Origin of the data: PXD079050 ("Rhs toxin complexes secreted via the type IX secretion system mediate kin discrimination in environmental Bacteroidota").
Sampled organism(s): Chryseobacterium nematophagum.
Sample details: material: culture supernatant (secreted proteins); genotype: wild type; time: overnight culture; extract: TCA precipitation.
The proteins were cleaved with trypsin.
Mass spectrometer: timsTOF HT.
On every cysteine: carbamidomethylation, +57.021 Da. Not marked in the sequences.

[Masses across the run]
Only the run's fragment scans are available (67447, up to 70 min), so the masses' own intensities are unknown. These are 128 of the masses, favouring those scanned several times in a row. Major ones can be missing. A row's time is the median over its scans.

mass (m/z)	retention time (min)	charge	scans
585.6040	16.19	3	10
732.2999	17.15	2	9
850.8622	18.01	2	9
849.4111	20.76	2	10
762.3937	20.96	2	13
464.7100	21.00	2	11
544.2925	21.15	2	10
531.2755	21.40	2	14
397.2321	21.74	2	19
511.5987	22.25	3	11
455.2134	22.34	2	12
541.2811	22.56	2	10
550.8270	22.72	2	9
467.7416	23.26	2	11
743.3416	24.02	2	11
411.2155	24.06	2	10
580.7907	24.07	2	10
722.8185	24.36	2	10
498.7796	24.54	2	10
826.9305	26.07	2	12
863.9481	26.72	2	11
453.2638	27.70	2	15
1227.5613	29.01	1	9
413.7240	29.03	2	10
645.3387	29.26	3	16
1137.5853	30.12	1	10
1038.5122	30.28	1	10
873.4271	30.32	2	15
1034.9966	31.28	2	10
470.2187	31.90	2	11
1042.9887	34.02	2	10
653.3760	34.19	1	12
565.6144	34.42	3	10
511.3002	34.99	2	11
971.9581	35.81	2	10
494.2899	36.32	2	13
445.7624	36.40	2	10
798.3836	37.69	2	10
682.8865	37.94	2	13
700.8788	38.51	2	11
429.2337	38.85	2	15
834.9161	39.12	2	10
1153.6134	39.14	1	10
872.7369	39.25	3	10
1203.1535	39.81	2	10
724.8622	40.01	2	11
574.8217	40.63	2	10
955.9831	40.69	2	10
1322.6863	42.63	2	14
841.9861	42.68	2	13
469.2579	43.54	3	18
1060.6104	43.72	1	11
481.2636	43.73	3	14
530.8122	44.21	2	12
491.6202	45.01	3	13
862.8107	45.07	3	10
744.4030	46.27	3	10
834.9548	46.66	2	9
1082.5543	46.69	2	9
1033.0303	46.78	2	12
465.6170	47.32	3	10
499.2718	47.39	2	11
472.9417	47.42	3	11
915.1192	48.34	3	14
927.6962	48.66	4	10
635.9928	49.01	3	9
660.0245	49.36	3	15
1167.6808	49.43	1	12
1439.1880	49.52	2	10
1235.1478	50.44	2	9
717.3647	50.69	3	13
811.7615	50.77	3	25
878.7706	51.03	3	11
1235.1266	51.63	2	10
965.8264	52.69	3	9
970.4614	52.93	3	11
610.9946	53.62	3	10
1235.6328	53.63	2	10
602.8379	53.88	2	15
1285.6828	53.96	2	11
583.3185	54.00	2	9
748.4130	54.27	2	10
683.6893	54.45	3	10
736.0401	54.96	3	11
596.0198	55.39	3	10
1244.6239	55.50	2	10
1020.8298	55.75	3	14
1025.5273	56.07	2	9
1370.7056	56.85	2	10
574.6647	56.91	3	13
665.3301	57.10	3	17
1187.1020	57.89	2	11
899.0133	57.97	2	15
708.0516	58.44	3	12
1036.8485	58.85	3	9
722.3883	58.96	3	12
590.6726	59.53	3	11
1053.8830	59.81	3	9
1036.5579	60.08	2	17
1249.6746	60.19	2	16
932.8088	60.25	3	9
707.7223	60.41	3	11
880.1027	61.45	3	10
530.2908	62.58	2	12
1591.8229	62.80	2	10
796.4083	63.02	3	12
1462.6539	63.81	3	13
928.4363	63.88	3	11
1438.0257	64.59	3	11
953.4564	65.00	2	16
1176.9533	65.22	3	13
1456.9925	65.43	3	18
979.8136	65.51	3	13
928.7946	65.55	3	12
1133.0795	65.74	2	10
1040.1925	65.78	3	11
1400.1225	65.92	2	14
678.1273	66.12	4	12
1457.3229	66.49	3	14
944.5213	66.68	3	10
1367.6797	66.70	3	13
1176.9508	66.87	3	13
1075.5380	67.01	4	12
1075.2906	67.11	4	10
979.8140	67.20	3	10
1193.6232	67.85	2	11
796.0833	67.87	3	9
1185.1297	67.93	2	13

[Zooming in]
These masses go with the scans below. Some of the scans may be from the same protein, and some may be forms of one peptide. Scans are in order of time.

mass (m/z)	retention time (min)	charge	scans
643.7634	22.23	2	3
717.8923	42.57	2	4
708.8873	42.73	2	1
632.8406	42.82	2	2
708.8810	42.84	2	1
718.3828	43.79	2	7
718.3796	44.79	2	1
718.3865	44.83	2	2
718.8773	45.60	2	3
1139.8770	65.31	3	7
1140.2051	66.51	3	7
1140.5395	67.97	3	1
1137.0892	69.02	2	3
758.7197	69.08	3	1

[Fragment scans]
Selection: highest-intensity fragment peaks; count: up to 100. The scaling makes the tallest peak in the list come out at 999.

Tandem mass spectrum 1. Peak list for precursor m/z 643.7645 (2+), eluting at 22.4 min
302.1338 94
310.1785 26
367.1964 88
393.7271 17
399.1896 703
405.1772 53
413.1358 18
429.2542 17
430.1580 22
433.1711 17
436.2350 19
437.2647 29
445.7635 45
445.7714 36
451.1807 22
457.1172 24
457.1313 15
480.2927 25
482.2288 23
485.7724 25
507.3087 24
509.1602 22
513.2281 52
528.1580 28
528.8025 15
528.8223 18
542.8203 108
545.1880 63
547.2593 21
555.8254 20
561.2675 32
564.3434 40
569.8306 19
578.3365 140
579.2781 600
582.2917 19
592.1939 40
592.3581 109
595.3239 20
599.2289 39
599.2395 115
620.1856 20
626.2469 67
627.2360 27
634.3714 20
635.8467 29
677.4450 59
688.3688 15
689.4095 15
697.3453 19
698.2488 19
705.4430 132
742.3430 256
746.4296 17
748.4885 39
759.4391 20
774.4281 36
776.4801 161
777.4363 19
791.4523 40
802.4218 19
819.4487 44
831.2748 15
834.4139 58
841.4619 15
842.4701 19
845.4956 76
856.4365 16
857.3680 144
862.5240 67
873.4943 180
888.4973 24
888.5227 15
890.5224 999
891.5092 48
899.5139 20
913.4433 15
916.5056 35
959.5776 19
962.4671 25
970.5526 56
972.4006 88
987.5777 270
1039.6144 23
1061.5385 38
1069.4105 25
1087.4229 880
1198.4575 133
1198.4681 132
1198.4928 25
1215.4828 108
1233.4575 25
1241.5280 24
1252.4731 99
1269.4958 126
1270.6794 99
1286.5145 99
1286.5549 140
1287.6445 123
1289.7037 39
Matched peaks: y9 1087.4229, y5 579.2781, y6 742.3430, y7 857.3680, y10-NH3 1198.4575, y10-H2O^2 599.2395, y10 1215.4828, p 1286.5145, y8 972.4006, y3 367.1964, b5 545.1880, y5-H2O 561.2675, b5-NH3 528.1580, y2 310.1785, y9-H2O 1069.4105, y4 482.2288, b4 430.1580, b4-NH3 413.1358, internal YPDG 433.1711
ID: AQDDDYPDGYK
Chance of being right: 0.99
Source protein: T9SS C-terminal target domain-containing protein (D1632_11970, A0A3M7L6I6)

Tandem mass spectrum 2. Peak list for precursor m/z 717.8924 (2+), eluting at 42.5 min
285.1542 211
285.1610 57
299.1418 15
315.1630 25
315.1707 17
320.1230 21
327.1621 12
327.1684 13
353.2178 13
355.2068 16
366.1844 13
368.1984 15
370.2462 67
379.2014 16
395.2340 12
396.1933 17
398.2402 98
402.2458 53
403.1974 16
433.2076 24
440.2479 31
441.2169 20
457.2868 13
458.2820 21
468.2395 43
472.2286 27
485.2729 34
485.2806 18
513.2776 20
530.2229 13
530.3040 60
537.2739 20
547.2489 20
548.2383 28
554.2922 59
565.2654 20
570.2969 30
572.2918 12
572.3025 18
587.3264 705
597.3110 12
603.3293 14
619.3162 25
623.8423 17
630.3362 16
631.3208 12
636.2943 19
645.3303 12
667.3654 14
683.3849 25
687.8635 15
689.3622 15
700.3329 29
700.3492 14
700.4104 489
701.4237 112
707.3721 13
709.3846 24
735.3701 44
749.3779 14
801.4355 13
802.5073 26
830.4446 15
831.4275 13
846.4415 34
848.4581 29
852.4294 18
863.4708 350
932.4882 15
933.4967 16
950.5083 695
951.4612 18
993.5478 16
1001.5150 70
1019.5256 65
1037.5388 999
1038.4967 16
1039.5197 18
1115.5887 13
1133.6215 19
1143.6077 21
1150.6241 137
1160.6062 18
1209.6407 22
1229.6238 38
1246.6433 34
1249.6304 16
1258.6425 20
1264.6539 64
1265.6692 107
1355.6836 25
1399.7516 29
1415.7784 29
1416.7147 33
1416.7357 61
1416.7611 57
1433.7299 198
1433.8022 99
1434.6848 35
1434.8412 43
Matched peaks: y9 1037.5388, y5 587.3264, y8 950.5083, y6 700.4104, y7 863.4708, b3 285.1542, y10 1150.6241, b4 398.2402, a4 370.2462, y9-H2O 1019.5256, y11 1264.6539, y4 530.3040, b6-H2O 554.2922, y3 402.2458, b7 735.3701, b5-NH3 468.2395, b5 485.2729, y11-H2O 1246.6433, y7-NH3 846.4415, y5-NH3 570.2969, b8 848.4581, y6-NH3 683.3849, p-NH3^2 709.3846, y4-NH3 513.2776, b6 572.3025, y8-H2O iso1 933.4967, y8-H2O 932.4882, b8-H2O 830.4446, b8-NH3 831.4275, a7 707.3721
ID: AVNLSSYIGQNIR
Chance of being right: 0.99
Source protein: T9SS C-terminal target domain-containing protein (D1632_11970, A0A3M7L6I6)

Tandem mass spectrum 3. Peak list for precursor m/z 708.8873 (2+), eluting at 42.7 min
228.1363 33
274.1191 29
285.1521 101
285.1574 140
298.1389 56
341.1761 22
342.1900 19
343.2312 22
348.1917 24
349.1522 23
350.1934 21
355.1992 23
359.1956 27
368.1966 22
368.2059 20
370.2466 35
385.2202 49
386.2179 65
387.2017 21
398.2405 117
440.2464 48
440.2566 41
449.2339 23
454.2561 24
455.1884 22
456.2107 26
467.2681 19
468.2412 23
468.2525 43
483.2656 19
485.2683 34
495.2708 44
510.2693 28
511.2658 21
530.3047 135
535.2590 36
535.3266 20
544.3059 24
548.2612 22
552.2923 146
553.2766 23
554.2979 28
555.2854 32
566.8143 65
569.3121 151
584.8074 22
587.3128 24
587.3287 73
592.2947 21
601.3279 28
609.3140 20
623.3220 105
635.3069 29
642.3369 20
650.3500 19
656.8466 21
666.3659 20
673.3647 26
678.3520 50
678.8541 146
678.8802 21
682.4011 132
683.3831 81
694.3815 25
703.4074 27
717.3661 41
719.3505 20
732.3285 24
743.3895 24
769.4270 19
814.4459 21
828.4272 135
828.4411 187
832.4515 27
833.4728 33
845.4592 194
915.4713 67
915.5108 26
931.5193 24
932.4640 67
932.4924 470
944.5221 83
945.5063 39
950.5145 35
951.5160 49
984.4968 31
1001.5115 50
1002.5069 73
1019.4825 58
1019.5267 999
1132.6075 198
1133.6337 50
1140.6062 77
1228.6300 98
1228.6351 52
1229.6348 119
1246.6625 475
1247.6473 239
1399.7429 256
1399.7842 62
Matched peaks: -
ID: no reliable match

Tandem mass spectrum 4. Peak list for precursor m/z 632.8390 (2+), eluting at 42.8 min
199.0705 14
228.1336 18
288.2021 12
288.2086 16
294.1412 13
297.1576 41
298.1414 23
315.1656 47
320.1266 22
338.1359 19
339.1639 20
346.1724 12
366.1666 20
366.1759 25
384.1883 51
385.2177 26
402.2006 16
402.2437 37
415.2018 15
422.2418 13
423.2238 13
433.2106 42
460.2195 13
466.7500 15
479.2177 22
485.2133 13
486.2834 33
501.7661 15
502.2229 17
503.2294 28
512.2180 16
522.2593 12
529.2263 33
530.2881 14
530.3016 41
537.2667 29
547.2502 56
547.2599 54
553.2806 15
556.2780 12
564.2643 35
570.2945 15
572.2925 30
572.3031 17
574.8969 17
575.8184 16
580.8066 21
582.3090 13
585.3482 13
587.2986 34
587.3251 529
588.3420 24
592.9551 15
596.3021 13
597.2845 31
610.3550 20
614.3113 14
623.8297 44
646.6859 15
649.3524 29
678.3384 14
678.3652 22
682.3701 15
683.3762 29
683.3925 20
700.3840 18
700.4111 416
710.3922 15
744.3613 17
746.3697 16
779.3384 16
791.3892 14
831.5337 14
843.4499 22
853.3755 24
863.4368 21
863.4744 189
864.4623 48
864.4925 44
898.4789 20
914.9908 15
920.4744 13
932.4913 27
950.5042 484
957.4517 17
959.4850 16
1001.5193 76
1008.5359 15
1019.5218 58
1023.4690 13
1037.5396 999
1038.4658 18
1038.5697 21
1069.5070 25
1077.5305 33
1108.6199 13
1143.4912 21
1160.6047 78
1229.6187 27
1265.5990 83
Against scan 2, the neutral mass is about 170.11 Da lighter. Recurring here: that scan's y3, y4, y5, y6, y7, y8 and y9. Moved by the same mass: that scan's b4 to 228.1336 (b2 here), b5 to 315.1656 (b3 here), b6 to 402.2006 (b4 here), b8 to 678.3384 (b6 here).
Matched peaks: y9 1037.5396, y5 587.3251, y8 950.5042, y6 700.4111, y7 863.4744, y9-H2O 1019.5218, b5-H2O 547.2502, b4-H2O 384.1883, b3 315.1656, p-H2O^2 623.8297, y4 530.3016, b3-H2O 297.1576, y3 402.2437, y6-NH3 683.3762, y8-H2O 932.4913, y3-NH3 385.2177, b3-NH3 298.1414, b8 863.4368, internal SSY 338.1359, b2 228.1336, b4 402.2006, y10^2 575.8184, y8-H2O^2 466.7500, y5-NH3 570.2945, b6 678.3384, y2 288.2021
ID: NLSSYIGQNIR
Chance of being right: 0.99
Source protein: T9SS C-terminal target domain-containing protein (D1632_11970, A0A3M7L6I6)

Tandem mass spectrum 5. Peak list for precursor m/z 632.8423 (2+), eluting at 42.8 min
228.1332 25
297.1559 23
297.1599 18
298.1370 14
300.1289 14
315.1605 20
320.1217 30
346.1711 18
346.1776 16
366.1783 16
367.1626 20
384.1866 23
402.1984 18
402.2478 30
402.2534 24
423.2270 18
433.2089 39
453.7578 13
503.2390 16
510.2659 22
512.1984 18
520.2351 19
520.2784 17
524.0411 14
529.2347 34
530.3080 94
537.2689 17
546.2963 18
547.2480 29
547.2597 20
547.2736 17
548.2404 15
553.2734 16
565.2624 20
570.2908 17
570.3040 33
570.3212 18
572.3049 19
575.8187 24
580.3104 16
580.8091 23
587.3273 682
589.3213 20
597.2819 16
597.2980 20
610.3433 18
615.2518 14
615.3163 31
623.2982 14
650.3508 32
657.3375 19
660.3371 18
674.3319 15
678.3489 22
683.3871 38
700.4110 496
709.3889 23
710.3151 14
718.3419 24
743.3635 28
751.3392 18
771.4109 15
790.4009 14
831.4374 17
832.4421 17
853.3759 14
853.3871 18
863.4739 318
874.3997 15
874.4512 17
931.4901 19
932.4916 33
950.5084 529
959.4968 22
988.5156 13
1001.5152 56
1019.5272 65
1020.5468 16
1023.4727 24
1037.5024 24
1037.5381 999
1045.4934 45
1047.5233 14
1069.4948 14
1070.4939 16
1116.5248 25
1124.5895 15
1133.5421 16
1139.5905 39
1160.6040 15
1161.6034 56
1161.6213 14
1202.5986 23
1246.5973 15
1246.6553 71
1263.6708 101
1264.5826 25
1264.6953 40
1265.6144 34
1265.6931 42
The same precursor as scan 4 and at about the same time. Shared peaks include that scan's y3, y4, y5, y6, y7, y8, y9 and y10^2.
Matched peaks: y9 1037.5381, y5 587.3273, y8 950.5084, y6 700.4110, y7 863.4739, y4 530.3080, y9-H2O 1019.5272, y6-NH3 683.3871, y5-NH3 570.3040, y8-H2O 932.4916, a6 650.3508, y3 402.2478, b5-H2O 547.2480, b2 228.1332, y10^2 575.8187, b7-NH3 718.3419, b4-H2O 384.1866, b3-H2O 297.1559, y9-H2O^2 510.2659, b6 678.3489, b5 565.2624, b4 402.1984, b6-H2O 660.3371, a5 537.2689, b5-NH3 548.2404, b3-NH3 298.1370, internal GQN 300.1289
ID: NLSSYIGQNIR
Chance of being right: 0.99
Source protein: T9SS C-terminal target domain-containing protein (D1632_11970, A0A3M7L6I6)

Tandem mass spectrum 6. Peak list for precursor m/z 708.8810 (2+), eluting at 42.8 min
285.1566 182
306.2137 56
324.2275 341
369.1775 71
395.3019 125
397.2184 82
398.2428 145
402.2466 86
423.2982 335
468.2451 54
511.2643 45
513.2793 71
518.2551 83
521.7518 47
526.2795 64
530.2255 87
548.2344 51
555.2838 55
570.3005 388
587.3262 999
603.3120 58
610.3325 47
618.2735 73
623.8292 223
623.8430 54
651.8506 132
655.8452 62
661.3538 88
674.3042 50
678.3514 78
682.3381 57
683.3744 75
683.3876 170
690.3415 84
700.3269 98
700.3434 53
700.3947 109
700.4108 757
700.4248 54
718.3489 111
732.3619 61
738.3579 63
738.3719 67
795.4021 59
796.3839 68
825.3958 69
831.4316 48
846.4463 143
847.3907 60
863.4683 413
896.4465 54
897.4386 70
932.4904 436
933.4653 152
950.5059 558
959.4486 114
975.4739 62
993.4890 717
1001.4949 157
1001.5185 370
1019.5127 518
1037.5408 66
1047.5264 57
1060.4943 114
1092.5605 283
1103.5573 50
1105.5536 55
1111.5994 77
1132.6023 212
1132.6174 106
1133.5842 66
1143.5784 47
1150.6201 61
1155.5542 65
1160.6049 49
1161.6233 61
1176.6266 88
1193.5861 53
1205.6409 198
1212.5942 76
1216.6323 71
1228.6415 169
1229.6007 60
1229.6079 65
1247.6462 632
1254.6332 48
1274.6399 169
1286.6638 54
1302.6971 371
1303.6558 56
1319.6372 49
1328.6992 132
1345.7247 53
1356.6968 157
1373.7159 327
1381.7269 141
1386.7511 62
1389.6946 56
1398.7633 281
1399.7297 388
Against scan 2, this peptide measures about 18.02 Da lighter. Shared peaks include scan 2's b3, b4, y3, y5, y6, y7 and y8. Moved by the same mass: that scan's y10 to 1132.6174.
Matched peaks: y5 587.3262, y6 700.4108, y8 950.5059, y8-H2O 932.4904, y7 863.4683, y5-NH3 570.3005, y9-H2O 1001.5185, y11^2 623.8292, b3 285.1566, y6-NH3 683.3876, y11-H2O 1228.6415, b4 398.2428, y7-NH3 846.4463, y12-NH3 1328.6992, y10 1132.6174, b7-NH3 700.3269, y3 402.2466, y4-NH3 513.2793, y12 1345.7247
ID: AVNLS[Dehydrated]SYIGQNIR
Chance of being right: 0.50
Other possibilities: AVNLSS[Dehydrated]YIGQNIR (0.40)
Source protein: T9SS C-terminal target domain-containing protein (D1632_11970, A0A3M7L6I6)

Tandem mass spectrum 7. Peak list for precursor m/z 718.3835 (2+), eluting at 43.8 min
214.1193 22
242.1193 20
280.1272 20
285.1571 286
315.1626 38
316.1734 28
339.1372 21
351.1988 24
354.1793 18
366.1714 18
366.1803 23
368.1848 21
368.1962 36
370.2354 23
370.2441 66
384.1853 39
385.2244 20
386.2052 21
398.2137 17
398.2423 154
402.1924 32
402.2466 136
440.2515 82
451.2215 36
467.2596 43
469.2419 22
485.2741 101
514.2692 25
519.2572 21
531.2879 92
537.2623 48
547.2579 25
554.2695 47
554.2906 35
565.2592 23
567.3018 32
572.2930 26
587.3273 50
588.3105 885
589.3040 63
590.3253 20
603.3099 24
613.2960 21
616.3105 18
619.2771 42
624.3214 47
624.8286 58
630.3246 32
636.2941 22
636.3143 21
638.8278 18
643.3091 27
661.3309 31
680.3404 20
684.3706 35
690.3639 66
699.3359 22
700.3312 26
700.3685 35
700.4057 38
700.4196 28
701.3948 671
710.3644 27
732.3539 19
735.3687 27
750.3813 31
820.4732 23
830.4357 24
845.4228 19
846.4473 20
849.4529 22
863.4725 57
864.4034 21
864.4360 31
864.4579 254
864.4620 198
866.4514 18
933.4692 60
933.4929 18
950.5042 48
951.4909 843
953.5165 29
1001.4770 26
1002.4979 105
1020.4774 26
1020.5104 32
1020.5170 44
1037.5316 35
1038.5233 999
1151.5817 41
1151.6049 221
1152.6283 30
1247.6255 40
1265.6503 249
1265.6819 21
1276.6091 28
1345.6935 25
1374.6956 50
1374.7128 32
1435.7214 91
Against scan 2, this peptide measures about 0.98 Da heavier. Shared peaks include that scan's b3, b4, b5, b7 and y3. Moved by the same mass: that scan's y4 to 531.2879, y5 to 588.3105, y6 to 701.3948, y7 to 864.4579, y8 to 951.4909.
Matched peaks: y9 1038.5233, y5 588.3105, y8 951.4909, y6 701.3948, b3 285.1571, y7 864.4579, y11 1265.6503, y10 1151.6049, b4 398.2423, y3 402.2466, b5 485.2741, y4 531.2879, a4 370.2441, y11-H2O^2 iso1 624.8286, y11-H2O^2 624.3214, b5-H2O 467.2596, internal LSSY 451.2215, y6-NH3 684.3706, b6-H2O 554.2906, y9-H2O 1020.5104, y10-H2O^2 567.3018, b7 735.3687, b8-H2O 830.4357, y6^2 351.1988, internal VN 214.1193, y3-NH3 385.2244
ID: AVNLSSYIGQ[Deamidated]NIR
Chance of being right: 0.98
Source protein: T9SS C-terminal target domain-containing protein (D1632_11970, A0A3M7L6I6)

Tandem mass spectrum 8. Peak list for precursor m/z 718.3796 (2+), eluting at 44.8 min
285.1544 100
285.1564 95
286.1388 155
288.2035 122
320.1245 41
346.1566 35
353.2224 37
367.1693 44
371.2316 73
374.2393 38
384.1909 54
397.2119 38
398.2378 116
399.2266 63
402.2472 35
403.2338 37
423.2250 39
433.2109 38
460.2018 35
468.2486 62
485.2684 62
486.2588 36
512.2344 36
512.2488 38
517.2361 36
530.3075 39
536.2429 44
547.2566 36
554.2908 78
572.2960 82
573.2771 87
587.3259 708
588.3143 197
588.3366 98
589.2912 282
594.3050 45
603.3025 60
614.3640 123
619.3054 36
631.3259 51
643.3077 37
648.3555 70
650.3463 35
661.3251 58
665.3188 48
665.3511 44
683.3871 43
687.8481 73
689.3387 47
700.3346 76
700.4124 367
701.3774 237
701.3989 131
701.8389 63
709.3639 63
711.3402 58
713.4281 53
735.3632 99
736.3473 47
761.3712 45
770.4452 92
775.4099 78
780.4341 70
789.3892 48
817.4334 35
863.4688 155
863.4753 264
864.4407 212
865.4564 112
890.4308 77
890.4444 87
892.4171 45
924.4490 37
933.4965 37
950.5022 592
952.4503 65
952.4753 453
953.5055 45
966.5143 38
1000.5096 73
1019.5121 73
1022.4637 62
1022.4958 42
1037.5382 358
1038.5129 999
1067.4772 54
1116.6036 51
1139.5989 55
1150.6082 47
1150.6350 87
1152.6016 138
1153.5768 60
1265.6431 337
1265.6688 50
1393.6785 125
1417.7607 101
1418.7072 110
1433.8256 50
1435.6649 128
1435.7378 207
Against scan 2, this peptide measures about 0.97 Da heavier. Recurring here: that scan's y3, y4, y5, y6, y7, y8, y9 and y10. Shifted by that mass: that scan's b5 to 486.2588, b6 to 573.2771, b7 to 736.3473, y11 to 1265.6431.
Matched peaks: y5 587.3259, y8 950.5022, y6 700.4124, y9 1037.5382, y11 1265.6431, y7 863.4753, b3 286.1388, y2 288.2035, b6 573.2771, y9-H2O 1019.5121, a4 371.2316, p-H2O^2 709.3639, b4 399.2266, b5-H2O 468.2486, y10 1150.6082, b7 736.3473, y6-NH3 683.3871, y4 530.3075, y8-NH3 933.4965, b5 486.2588, y3 402.2472
ID: AVN[Deamidated]LSSYIGQNIR
Chance of being right: 0.98
Source protein: T9SS C-terminal target domain-containing protein (D1632_11970, A0A3M7L6I6)

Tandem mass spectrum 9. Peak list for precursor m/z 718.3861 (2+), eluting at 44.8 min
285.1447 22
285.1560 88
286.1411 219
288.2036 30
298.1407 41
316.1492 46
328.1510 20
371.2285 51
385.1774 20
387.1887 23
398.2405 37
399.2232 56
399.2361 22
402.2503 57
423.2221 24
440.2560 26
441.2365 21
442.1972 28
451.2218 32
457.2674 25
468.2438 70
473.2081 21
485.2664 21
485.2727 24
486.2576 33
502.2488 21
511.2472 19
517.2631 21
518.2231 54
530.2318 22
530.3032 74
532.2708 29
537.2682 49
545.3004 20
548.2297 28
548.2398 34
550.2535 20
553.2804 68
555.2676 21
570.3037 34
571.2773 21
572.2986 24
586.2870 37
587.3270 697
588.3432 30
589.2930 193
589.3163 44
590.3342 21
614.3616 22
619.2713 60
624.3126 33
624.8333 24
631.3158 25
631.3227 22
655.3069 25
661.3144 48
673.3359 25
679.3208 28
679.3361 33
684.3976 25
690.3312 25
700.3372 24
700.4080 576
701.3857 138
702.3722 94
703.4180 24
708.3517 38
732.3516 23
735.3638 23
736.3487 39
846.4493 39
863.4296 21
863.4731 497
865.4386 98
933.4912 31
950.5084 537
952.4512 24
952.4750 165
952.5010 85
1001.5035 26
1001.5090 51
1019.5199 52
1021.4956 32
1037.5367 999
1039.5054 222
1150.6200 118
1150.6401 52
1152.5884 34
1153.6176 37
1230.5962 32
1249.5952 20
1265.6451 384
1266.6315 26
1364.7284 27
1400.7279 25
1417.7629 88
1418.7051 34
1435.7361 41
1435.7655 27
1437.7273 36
The same precursor as scan 8 and at about the same time. Recurring here: that scan's y4, y5, y6, y7, y8, y9, y10 and y11.
Matched peaks: y9 1037.5367, y5 587.3270, y6 700.4080, y8 950.5084, y7 863.4731, y11 1265.6451, b3 286.1411, y10 1150.6200, y4 530.3032, b5-H2O 468.2438, y3 402.2503, b4 399.2232, y9-H2O 1019.5199, a4 371.2285, internal N[Deamidated]LS 316.1492, internal N[Deamidated]LS-H2O 298.1407, y7-NH3 846.4493, b7 736.3487, a7 708.3517, y5-NH3 570.3037, b5 486.2576, y11-H2O^2 624.3126, internal LSSY 451.2218, y8-NH3 933.4912, y2 288.2036, y12 1364.7284
ID: AVN[Deamidated]LSSYIGQNIR
Chance of being right: 0.99
Source protein: T9SS C-terminal target domain-containing protein (D1632_11970, A0A3M7L6I6)

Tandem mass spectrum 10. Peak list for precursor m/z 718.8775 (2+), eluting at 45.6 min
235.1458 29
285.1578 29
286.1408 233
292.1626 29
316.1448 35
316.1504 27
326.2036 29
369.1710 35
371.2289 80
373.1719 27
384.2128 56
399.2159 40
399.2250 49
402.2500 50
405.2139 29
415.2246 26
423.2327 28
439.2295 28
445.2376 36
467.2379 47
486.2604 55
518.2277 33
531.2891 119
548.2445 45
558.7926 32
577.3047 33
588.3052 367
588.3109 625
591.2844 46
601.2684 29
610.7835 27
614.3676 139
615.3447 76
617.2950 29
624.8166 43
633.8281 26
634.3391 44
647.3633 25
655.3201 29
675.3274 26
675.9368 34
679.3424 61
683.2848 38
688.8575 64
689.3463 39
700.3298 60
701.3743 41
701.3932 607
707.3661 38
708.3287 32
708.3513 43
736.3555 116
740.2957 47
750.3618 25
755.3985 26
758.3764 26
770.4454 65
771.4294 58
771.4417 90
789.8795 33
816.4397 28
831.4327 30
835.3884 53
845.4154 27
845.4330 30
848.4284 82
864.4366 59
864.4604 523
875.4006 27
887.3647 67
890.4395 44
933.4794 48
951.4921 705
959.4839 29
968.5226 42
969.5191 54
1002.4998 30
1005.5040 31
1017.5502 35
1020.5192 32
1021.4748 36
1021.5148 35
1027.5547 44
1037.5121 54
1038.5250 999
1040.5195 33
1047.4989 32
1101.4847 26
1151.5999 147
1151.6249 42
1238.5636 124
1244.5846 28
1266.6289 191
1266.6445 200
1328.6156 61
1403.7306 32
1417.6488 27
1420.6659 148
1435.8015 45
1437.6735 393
Compared with scan 9, the neutral mass is about 0.98 Da heavier. The peaks in common include scan 9's b3, b4, b5, b7 and y3. Shifted by that mass: that scan's y4 to 531.2891, y5 to 588.3109, y6 to 701.3932, y7 to 864.4604, y8 to 951.4921.
Matched peaks: y9 1038.5250, y8 951.4921, y5 588.3109, y6 701.3932, y7 864.4604, b3 286.1408, y11 1266.6289, y10 1151.5999, y4 531.2891, b7 736.3555, a4 371.2289, b5 486.2604, y3 402.2500, b4 399.2250, y8-H2O 933.4794, y8-H2O^2 467.2379, y11-H2O^2 624.8166, y9-H2O iso1 1021.5148, y9-H2O 1020.5192, b8-H2O 831.4327, internal N[Deamidated]LS 316.1504, y11^2 633.8281
ID: AVN[Deamidated]LSSYIGQ[Deamidated]NIR
Chance of being right: 0.98
Source protein: T9SS C-terminal target domain-containing protein (D1632_11970, A0A3M7L6I6)

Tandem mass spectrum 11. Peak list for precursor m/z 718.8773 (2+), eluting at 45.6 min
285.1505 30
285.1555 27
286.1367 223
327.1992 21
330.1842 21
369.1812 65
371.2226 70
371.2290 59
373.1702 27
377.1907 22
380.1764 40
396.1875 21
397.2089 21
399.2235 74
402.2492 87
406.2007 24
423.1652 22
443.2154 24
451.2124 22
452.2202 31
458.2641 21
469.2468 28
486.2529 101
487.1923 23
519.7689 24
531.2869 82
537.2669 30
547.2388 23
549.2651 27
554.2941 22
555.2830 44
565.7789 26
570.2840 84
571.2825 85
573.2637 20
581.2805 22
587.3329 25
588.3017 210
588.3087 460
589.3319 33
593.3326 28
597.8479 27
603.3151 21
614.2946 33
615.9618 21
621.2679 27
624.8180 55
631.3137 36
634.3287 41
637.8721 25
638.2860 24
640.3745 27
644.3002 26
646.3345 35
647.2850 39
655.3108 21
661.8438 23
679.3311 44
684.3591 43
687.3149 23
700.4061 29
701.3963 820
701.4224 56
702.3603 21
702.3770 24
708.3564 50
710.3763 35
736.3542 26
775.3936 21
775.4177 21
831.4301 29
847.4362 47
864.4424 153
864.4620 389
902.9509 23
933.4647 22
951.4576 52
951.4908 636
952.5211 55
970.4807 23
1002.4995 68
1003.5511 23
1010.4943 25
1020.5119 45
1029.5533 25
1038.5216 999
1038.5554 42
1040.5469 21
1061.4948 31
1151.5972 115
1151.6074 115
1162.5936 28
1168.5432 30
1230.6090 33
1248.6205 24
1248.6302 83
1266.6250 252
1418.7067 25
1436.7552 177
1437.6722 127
Same precursor as scan 10 and at about the same time. The peaks in common include that scan's y4, y5, y6, y7, y8, y9, y10 and y11.
Matched peaks: y9 1038.5216, y6 701.3963, y8 951.4908, y5 588.3087, y7 864.4620, y11 1266.6250, b3 286.1367, y10 1151.6074, b5 486.2529, y3 402.2492, y5-NH3 571.2825, y4 531.2869, b4 399.2235, a4 371.2290, y11-H2O^2 624.8180, a7 708.3564, y7-NH3 847.4362, y9-H2O 1020.5119, b6-H2O 555.2830, y6-NH3 684.3591, b8-H2O 831.4301, b7 736.3542, y11-H2O 1248.6205, y9^2 519.7689, y8-H2O 933.4647, a5 458.2641
ID: AVN[Deamidated]LSSYIGQ[Deamidated]NIR
Chance of being right: 0.95
Source protein: T9SS C-terminal target domain-containing protein (D1632_11970, A0A3M7L6I6)

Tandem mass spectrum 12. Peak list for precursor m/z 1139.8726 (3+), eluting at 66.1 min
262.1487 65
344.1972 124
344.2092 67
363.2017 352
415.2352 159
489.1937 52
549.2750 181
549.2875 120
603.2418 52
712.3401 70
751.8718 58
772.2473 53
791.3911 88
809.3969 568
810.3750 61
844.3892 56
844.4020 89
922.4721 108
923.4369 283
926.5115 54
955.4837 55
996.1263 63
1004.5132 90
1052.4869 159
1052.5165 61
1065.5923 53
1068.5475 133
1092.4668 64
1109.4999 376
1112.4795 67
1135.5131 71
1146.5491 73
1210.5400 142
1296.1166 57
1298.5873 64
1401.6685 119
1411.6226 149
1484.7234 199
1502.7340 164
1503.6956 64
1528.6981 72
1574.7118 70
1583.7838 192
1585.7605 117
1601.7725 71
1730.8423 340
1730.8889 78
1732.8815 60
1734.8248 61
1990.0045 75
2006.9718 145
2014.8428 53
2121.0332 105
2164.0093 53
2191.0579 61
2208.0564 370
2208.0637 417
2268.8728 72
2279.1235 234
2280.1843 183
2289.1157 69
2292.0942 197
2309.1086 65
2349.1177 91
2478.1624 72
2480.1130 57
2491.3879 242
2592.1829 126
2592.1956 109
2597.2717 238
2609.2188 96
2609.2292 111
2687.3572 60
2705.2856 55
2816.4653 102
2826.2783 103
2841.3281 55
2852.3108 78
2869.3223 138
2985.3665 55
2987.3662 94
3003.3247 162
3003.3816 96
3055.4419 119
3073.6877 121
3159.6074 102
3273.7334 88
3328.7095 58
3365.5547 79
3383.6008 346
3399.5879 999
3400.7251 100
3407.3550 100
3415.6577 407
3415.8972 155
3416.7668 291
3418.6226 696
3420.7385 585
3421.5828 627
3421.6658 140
Matched peaks: y6 809.3969, b21 2208.0637, y9 1109.4999, y3 363.2017, b17 1730.8423, y7 923.4369, b15-H2O 1484.7234, b22-NH3 2292.0942, b16-H2O 1583.7838, y4 549.2750, b15 1502.7340, y8 1052.4869, b4 415.2352, y12 1411.6226, b19 2006.9718, y10 1210.5400, b27 2869.3223, b11 1068.5475, b3 344.1972, b28 3055.4419, b14 1401.6685, y29-NH3^2 1585.7605, b25-NH3 2592.1956, b20 2121.0332, y27 3003.3816, b25 2609.2188, b23-NH3 2349.1177, y6-H2O 791.3911, b27-NH3 2852.3108, y28-H2O^2 1528.6981, b24-NH3 2478.1624, b16 1601.7725, y5 712.3401, y13 1574.7118, y2 262.1487, b22 2309.1086, y9-NH3 1092.4668, b21-NH3 2191.0579, y14^2 844.3892, b10 955.4837, a27 2841.3281, y27-H2O 2985.3665, y18 2164.0093
ID: VMLAPNGGNTIADFTVELYNSTGENPYWTSR
Chance of being right: 0.99
Source protein: T9SS C-terminal target domain-containing protein (D1632_11970, A0A3M7L6I6)

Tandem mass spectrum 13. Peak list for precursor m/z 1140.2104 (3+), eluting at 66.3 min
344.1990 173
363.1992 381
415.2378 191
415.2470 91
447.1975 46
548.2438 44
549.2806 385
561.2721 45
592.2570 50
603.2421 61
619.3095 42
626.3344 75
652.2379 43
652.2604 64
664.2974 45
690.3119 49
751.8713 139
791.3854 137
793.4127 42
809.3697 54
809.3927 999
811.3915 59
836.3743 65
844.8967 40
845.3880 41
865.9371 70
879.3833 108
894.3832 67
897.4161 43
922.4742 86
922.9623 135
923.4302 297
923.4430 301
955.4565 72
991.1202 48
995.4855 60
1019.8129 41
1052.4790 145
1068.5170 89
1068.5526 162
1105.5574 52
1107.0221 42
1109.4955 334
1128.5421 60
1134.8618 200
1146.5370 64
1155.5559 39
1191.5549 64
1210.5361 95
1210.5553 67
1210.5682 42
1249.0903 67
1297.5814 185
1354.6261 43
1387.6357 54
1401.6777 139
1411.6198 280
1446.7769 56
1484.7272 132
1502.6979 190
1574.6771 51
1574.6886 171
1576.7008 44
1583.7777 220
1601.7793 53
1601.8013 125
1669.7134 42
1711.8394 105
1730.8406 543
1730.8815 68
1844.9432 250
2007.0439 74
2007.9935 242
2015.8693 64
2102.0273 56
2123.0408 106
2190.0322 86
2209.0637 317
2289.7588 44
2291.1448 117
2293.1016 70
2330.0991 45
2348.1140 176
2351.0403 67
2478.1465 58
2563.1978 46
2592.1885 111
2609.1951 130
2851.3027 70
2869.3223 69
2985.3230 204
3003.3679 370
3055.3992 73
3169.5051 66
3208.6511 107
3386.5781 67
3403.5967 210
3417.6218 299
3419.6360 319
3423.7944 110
Matched peaks: y6 809.3927, b17 1730.8406, y4 549.2806, y3 363.1992, y27 3003.3679, y9 1109.4955, y7 923.4430, p 3417.6218, y12 1411.6198, b16-H2O 1583.7777, y27-H2O 2985.3230, b4 415.2378, y11 1297.5814, b23-H2O 2348.1140, b3 344.1990, y13 1574.6886, b11 1068.5526, y8 1052.4790, b14 1401.6777, y6-H2O 791.3854, b15-H2O 1484.7272, b25 2609.1951, b16 1601.8013, b25-NH3 2592.1885, b21-H2O 2190.0322, b6 626.3344, b28 3055.3992, b10 955.4565, b27-H2O 2851.3027, b27 2869.3223, y10 1210.5553, y29-H2O 3169.5051, b24-NH3 2478.1465, y25-H2O^2 1387.6357
ID: VMLAPNGGNTIADFTVELYNSTGENPYWTSR via the M+1 peak
Chance of being right: 0.85
Source protein: T9SS C-terminal target domain-containing protein (D1632_11970, A0A3M7L6I6)

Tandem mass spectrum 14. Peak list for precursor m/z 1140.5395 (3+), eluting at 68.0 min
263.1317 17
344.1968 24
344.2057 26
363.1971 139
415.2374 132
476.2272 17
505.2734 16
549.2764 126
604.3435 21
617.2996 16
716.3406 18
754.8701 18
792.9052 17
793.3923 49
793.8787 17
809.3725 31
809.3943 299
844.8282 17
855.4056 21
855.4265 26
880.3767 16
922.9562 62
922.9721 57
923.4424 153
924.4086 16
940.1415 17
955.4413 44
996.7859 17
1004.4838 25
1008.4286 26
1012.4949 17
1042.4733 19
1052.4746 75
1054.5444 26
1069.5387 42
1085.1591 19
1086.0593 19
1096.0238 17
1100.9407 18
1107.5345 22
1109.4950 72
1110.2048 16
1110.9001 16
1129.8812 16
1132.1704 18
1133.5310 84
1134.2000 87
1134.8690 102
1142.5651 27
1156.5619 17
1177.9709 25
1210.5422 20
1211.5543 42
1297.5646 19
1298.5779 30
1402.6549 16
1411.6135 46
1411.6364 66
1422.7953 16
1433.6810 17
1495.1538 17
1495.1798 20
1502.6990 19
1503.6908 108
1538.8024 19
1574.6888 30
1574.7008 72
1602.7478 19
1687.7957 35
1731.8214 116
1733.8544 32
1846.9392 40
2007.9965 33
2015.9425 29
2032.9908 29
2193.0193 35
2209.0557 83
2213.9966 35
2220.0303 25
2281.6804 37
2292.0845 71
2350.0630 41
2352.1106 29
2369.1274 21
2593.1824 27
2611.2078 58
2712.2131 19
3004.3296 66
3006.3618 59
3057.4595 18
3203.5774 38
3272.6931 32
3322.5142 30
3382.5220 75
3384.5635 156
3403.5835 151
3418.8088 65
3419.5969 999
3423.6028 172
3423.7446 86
Matched peaks: y6 809.3943, y7 923.4424, y3 363.1971, b4 415.2374, y4 549.2764, b17 1731.8214, b15 1503.6908, p-H2O^3 1134.2000, b21 2209.0557, y8 1052.4746, y9 1109.4950, b22-H2O 2292.0845, y27 3004.3296, y12 1411.6135, y10 iso1 1211.5543, b11 1069.5387, y20 2350.0630, y14 1687.7957, b19 2007.9965, y11 iso1 1298.5779, y13 1574.6888, b25-NH3 2593.1824, b3 344.1968, b9 855.4056, y10 1210.5422, y27^2 1502.6990, y11 1297.5646, b14 1402.6549
ID: VMLAPN[Deamidated]GGNTIADFTVELYNSTGENPYWTSR via the M+1 peak
Chance of being right: 0.90
Source protein: T9SS C-terminal target domain-containing protein (D1632_11970, A0A3M7L6I6)

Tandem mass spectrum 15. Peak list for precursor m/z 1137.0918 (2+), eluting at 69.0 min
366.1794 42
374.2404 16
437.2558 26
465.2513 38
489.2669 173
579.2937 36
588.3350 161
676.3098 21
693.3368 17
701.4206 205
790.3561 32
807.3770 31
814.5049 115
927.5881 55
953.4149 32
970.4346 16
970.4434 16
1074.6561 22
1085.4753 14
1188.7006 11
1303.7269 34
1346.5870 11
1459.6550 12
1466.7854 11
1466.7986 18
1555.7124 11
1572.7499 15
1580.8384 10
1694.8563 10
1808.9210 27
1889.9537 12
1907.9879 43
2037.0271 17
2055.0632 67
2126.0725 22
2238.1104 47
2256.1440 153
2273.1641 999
Matched peaks: p 2273.1641, y6 701.4206, y4 489.2669, y5 588.3350, y7 814.5049, y17 2055.0632, y8 927.5881, y16 1907.9879, b3 366.1794, b4 465.2513, b5 579.2937, y11 1303.7269, b7-NH3 790.3561, b8-NH3 953.4149, b7 807.3770, y15 1808.9210, a4 437.2558, y9 1074.6561, b6-NH3 676.3098, b6 693.3368, b8 970.4434, y3 374.2404, b13 1572.7499, b9 1085.4753, b12 1459.6550, y10 1188.7006, b11 1346.5870, b13-NH3 1555.7124, y12 1466.7854, y13 1580.8384
ID: FAFVNNNYDNFLLLVDNIK
Chance of being right: 0.99
Source protein: T9SS C-terminal target domain-containing protein (D1632_11970, A0A3M7L6I6)

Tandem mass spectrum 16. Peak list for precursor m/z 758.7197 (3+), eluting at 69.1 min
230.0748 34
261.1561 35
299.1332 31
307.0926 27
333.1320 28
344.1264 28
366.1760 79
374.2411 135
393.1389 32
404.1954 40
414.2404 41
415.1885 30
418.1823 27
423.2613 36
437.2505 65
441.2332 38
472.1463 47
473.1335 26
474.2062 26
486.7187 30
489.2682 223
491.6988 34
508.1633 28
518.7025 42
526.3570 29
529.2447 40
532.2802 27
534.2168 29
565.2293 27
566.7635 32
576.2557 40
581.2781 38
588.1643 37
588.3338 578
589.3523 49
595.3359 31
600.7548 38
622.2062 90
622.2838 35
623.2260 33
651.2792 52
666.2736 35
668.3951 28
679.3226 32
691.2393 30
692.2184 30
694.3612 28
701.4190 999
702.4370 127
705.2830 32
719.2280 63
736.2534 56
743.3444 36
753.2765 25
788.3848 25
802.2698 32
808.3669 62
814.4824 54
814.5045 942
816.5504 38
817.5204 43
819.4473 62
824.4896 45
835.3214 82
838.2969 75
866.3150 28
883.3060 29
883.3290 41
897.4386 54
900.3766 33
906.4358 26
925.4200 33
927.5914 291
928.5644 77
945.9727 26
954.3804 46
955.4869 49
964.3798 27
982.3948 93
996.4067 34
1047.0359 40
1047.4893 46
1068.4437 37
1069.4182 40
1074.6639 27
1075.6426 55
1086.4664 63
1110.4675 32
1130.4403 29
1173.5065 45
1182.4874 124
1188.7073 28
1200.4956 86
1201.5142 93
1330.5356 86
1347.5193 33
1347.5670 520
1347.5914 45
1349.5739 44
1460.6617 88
Matched peaks: y6 701.4190, y7 814.5045, y5 588.3338, b11 1347.5670, y8 927.5914, y4 489.2682, y3 374.2411, b10-H2O 1182.4874, b12 1460.6617, b10 1200.4956, b11-NH3 1330.5356, b3 366.1760, b9 1086.4664, b7 808.3669, b9-NH3 1069.4182, b9-H2O 1068.4437, internal NN[Deamidated]Y 393.1389, y10 1188.7073, y9 1074.6639, y16-H2O^2 945.9727
ID: FAFVNNN[Deamidated]YDNFLLLVDNIK
Chance of being right: 0.45
Other possibilities: FAFVN[Deamidated]NNYDNFLLLVDNIK (0.25); FAFVNN[Deamidated]NYDNFLLLVDNIK (0.25)
Source protein: T9SS C-terminal target domain-containing protein (D1632_11970, A0A3M7L6I6)

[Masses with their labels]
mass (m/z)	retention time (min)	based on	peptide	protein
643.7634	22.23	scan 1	AQDDDYPDGYK	T9SS C-terminal target domain-containing protein (A0A3M7L6I6)
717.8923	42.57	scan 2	AVNLSSYIGQNIR	T9SS C-terminal target domain-containing protein (A0A3M7L6I6)
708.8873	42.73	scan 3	unassigned	-
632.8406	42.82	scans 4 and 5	NLSSYIGQNIR	T9SS C-terminal target domain-containing protein (A0A3M7L6I6)
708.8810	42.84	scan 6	AVNLS[Dehydrated]SYIGQNIR (site uncertain)	T9SS C-terminal target domain-containing protein (A0A3M7L6I6)
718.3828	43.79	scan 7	AVNLSSYIGQ[Deamidated]NIR	T9SS C-terminal target domain-containing protein (A0A3M7L6I6)
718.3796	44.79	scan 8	AVN[Deamidated]LSSYIGQNIR	T9SS C-terminal target domain-containing protein (A0A3M7L6I6)
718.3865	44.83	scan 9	AVN[Deamidated]LSSYIGQNIR	T9SS C-terminal target domain-containing protein (A0A3M7L6I6)
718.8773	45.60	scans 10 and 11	AVN[Deamidated]LSSYIGQ[Deamidated]NIR	T9SS C-terminal target domain-containing protein (A0A3M7L6I6)
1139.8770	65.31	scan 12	VMLAPNGGNTIADFTVELYNSTGENPYWTSR	T9SS C-terminal target domain-containing protein (A0A3M7L6I6)
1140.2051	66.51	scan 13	VMLAPNGGNTIADFTVELYNSTGENPYWTSR via the M+1 peak	T9SS C-terminal target domain-containing protein (A0A3M7L6I6)
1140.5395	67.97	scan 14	VMLAPN[Deamidated]GGNTIADFTVELYNSTGENPYWTSR via the M+1 peak	T9SS C-terminal target domain-containing protein (A0A3M7L6I6)
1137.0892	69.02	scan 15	FAFVNNNYDNFLLLVDNIK	T9SS C-terminal target domain-containing protein (A0A3M7L6I6)
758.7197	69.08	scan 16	FAFVNNN[Deamidated]YDNFLLLVDNIK (site uncertain)	T9SS C-terminal target domain-containing protein (A0A3M7L6I6)

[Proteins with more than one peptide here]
- Scans 1, 2, 4, 5, 6, 7, 8, 9, 10, 11, 12, 13, 14, 15 and 16: 5 peptides of T9SS C-terminal target domain-containing protein (D1632_11970, A0A3M7L6I6). These scans cover residues 114-187 of its 441 residues.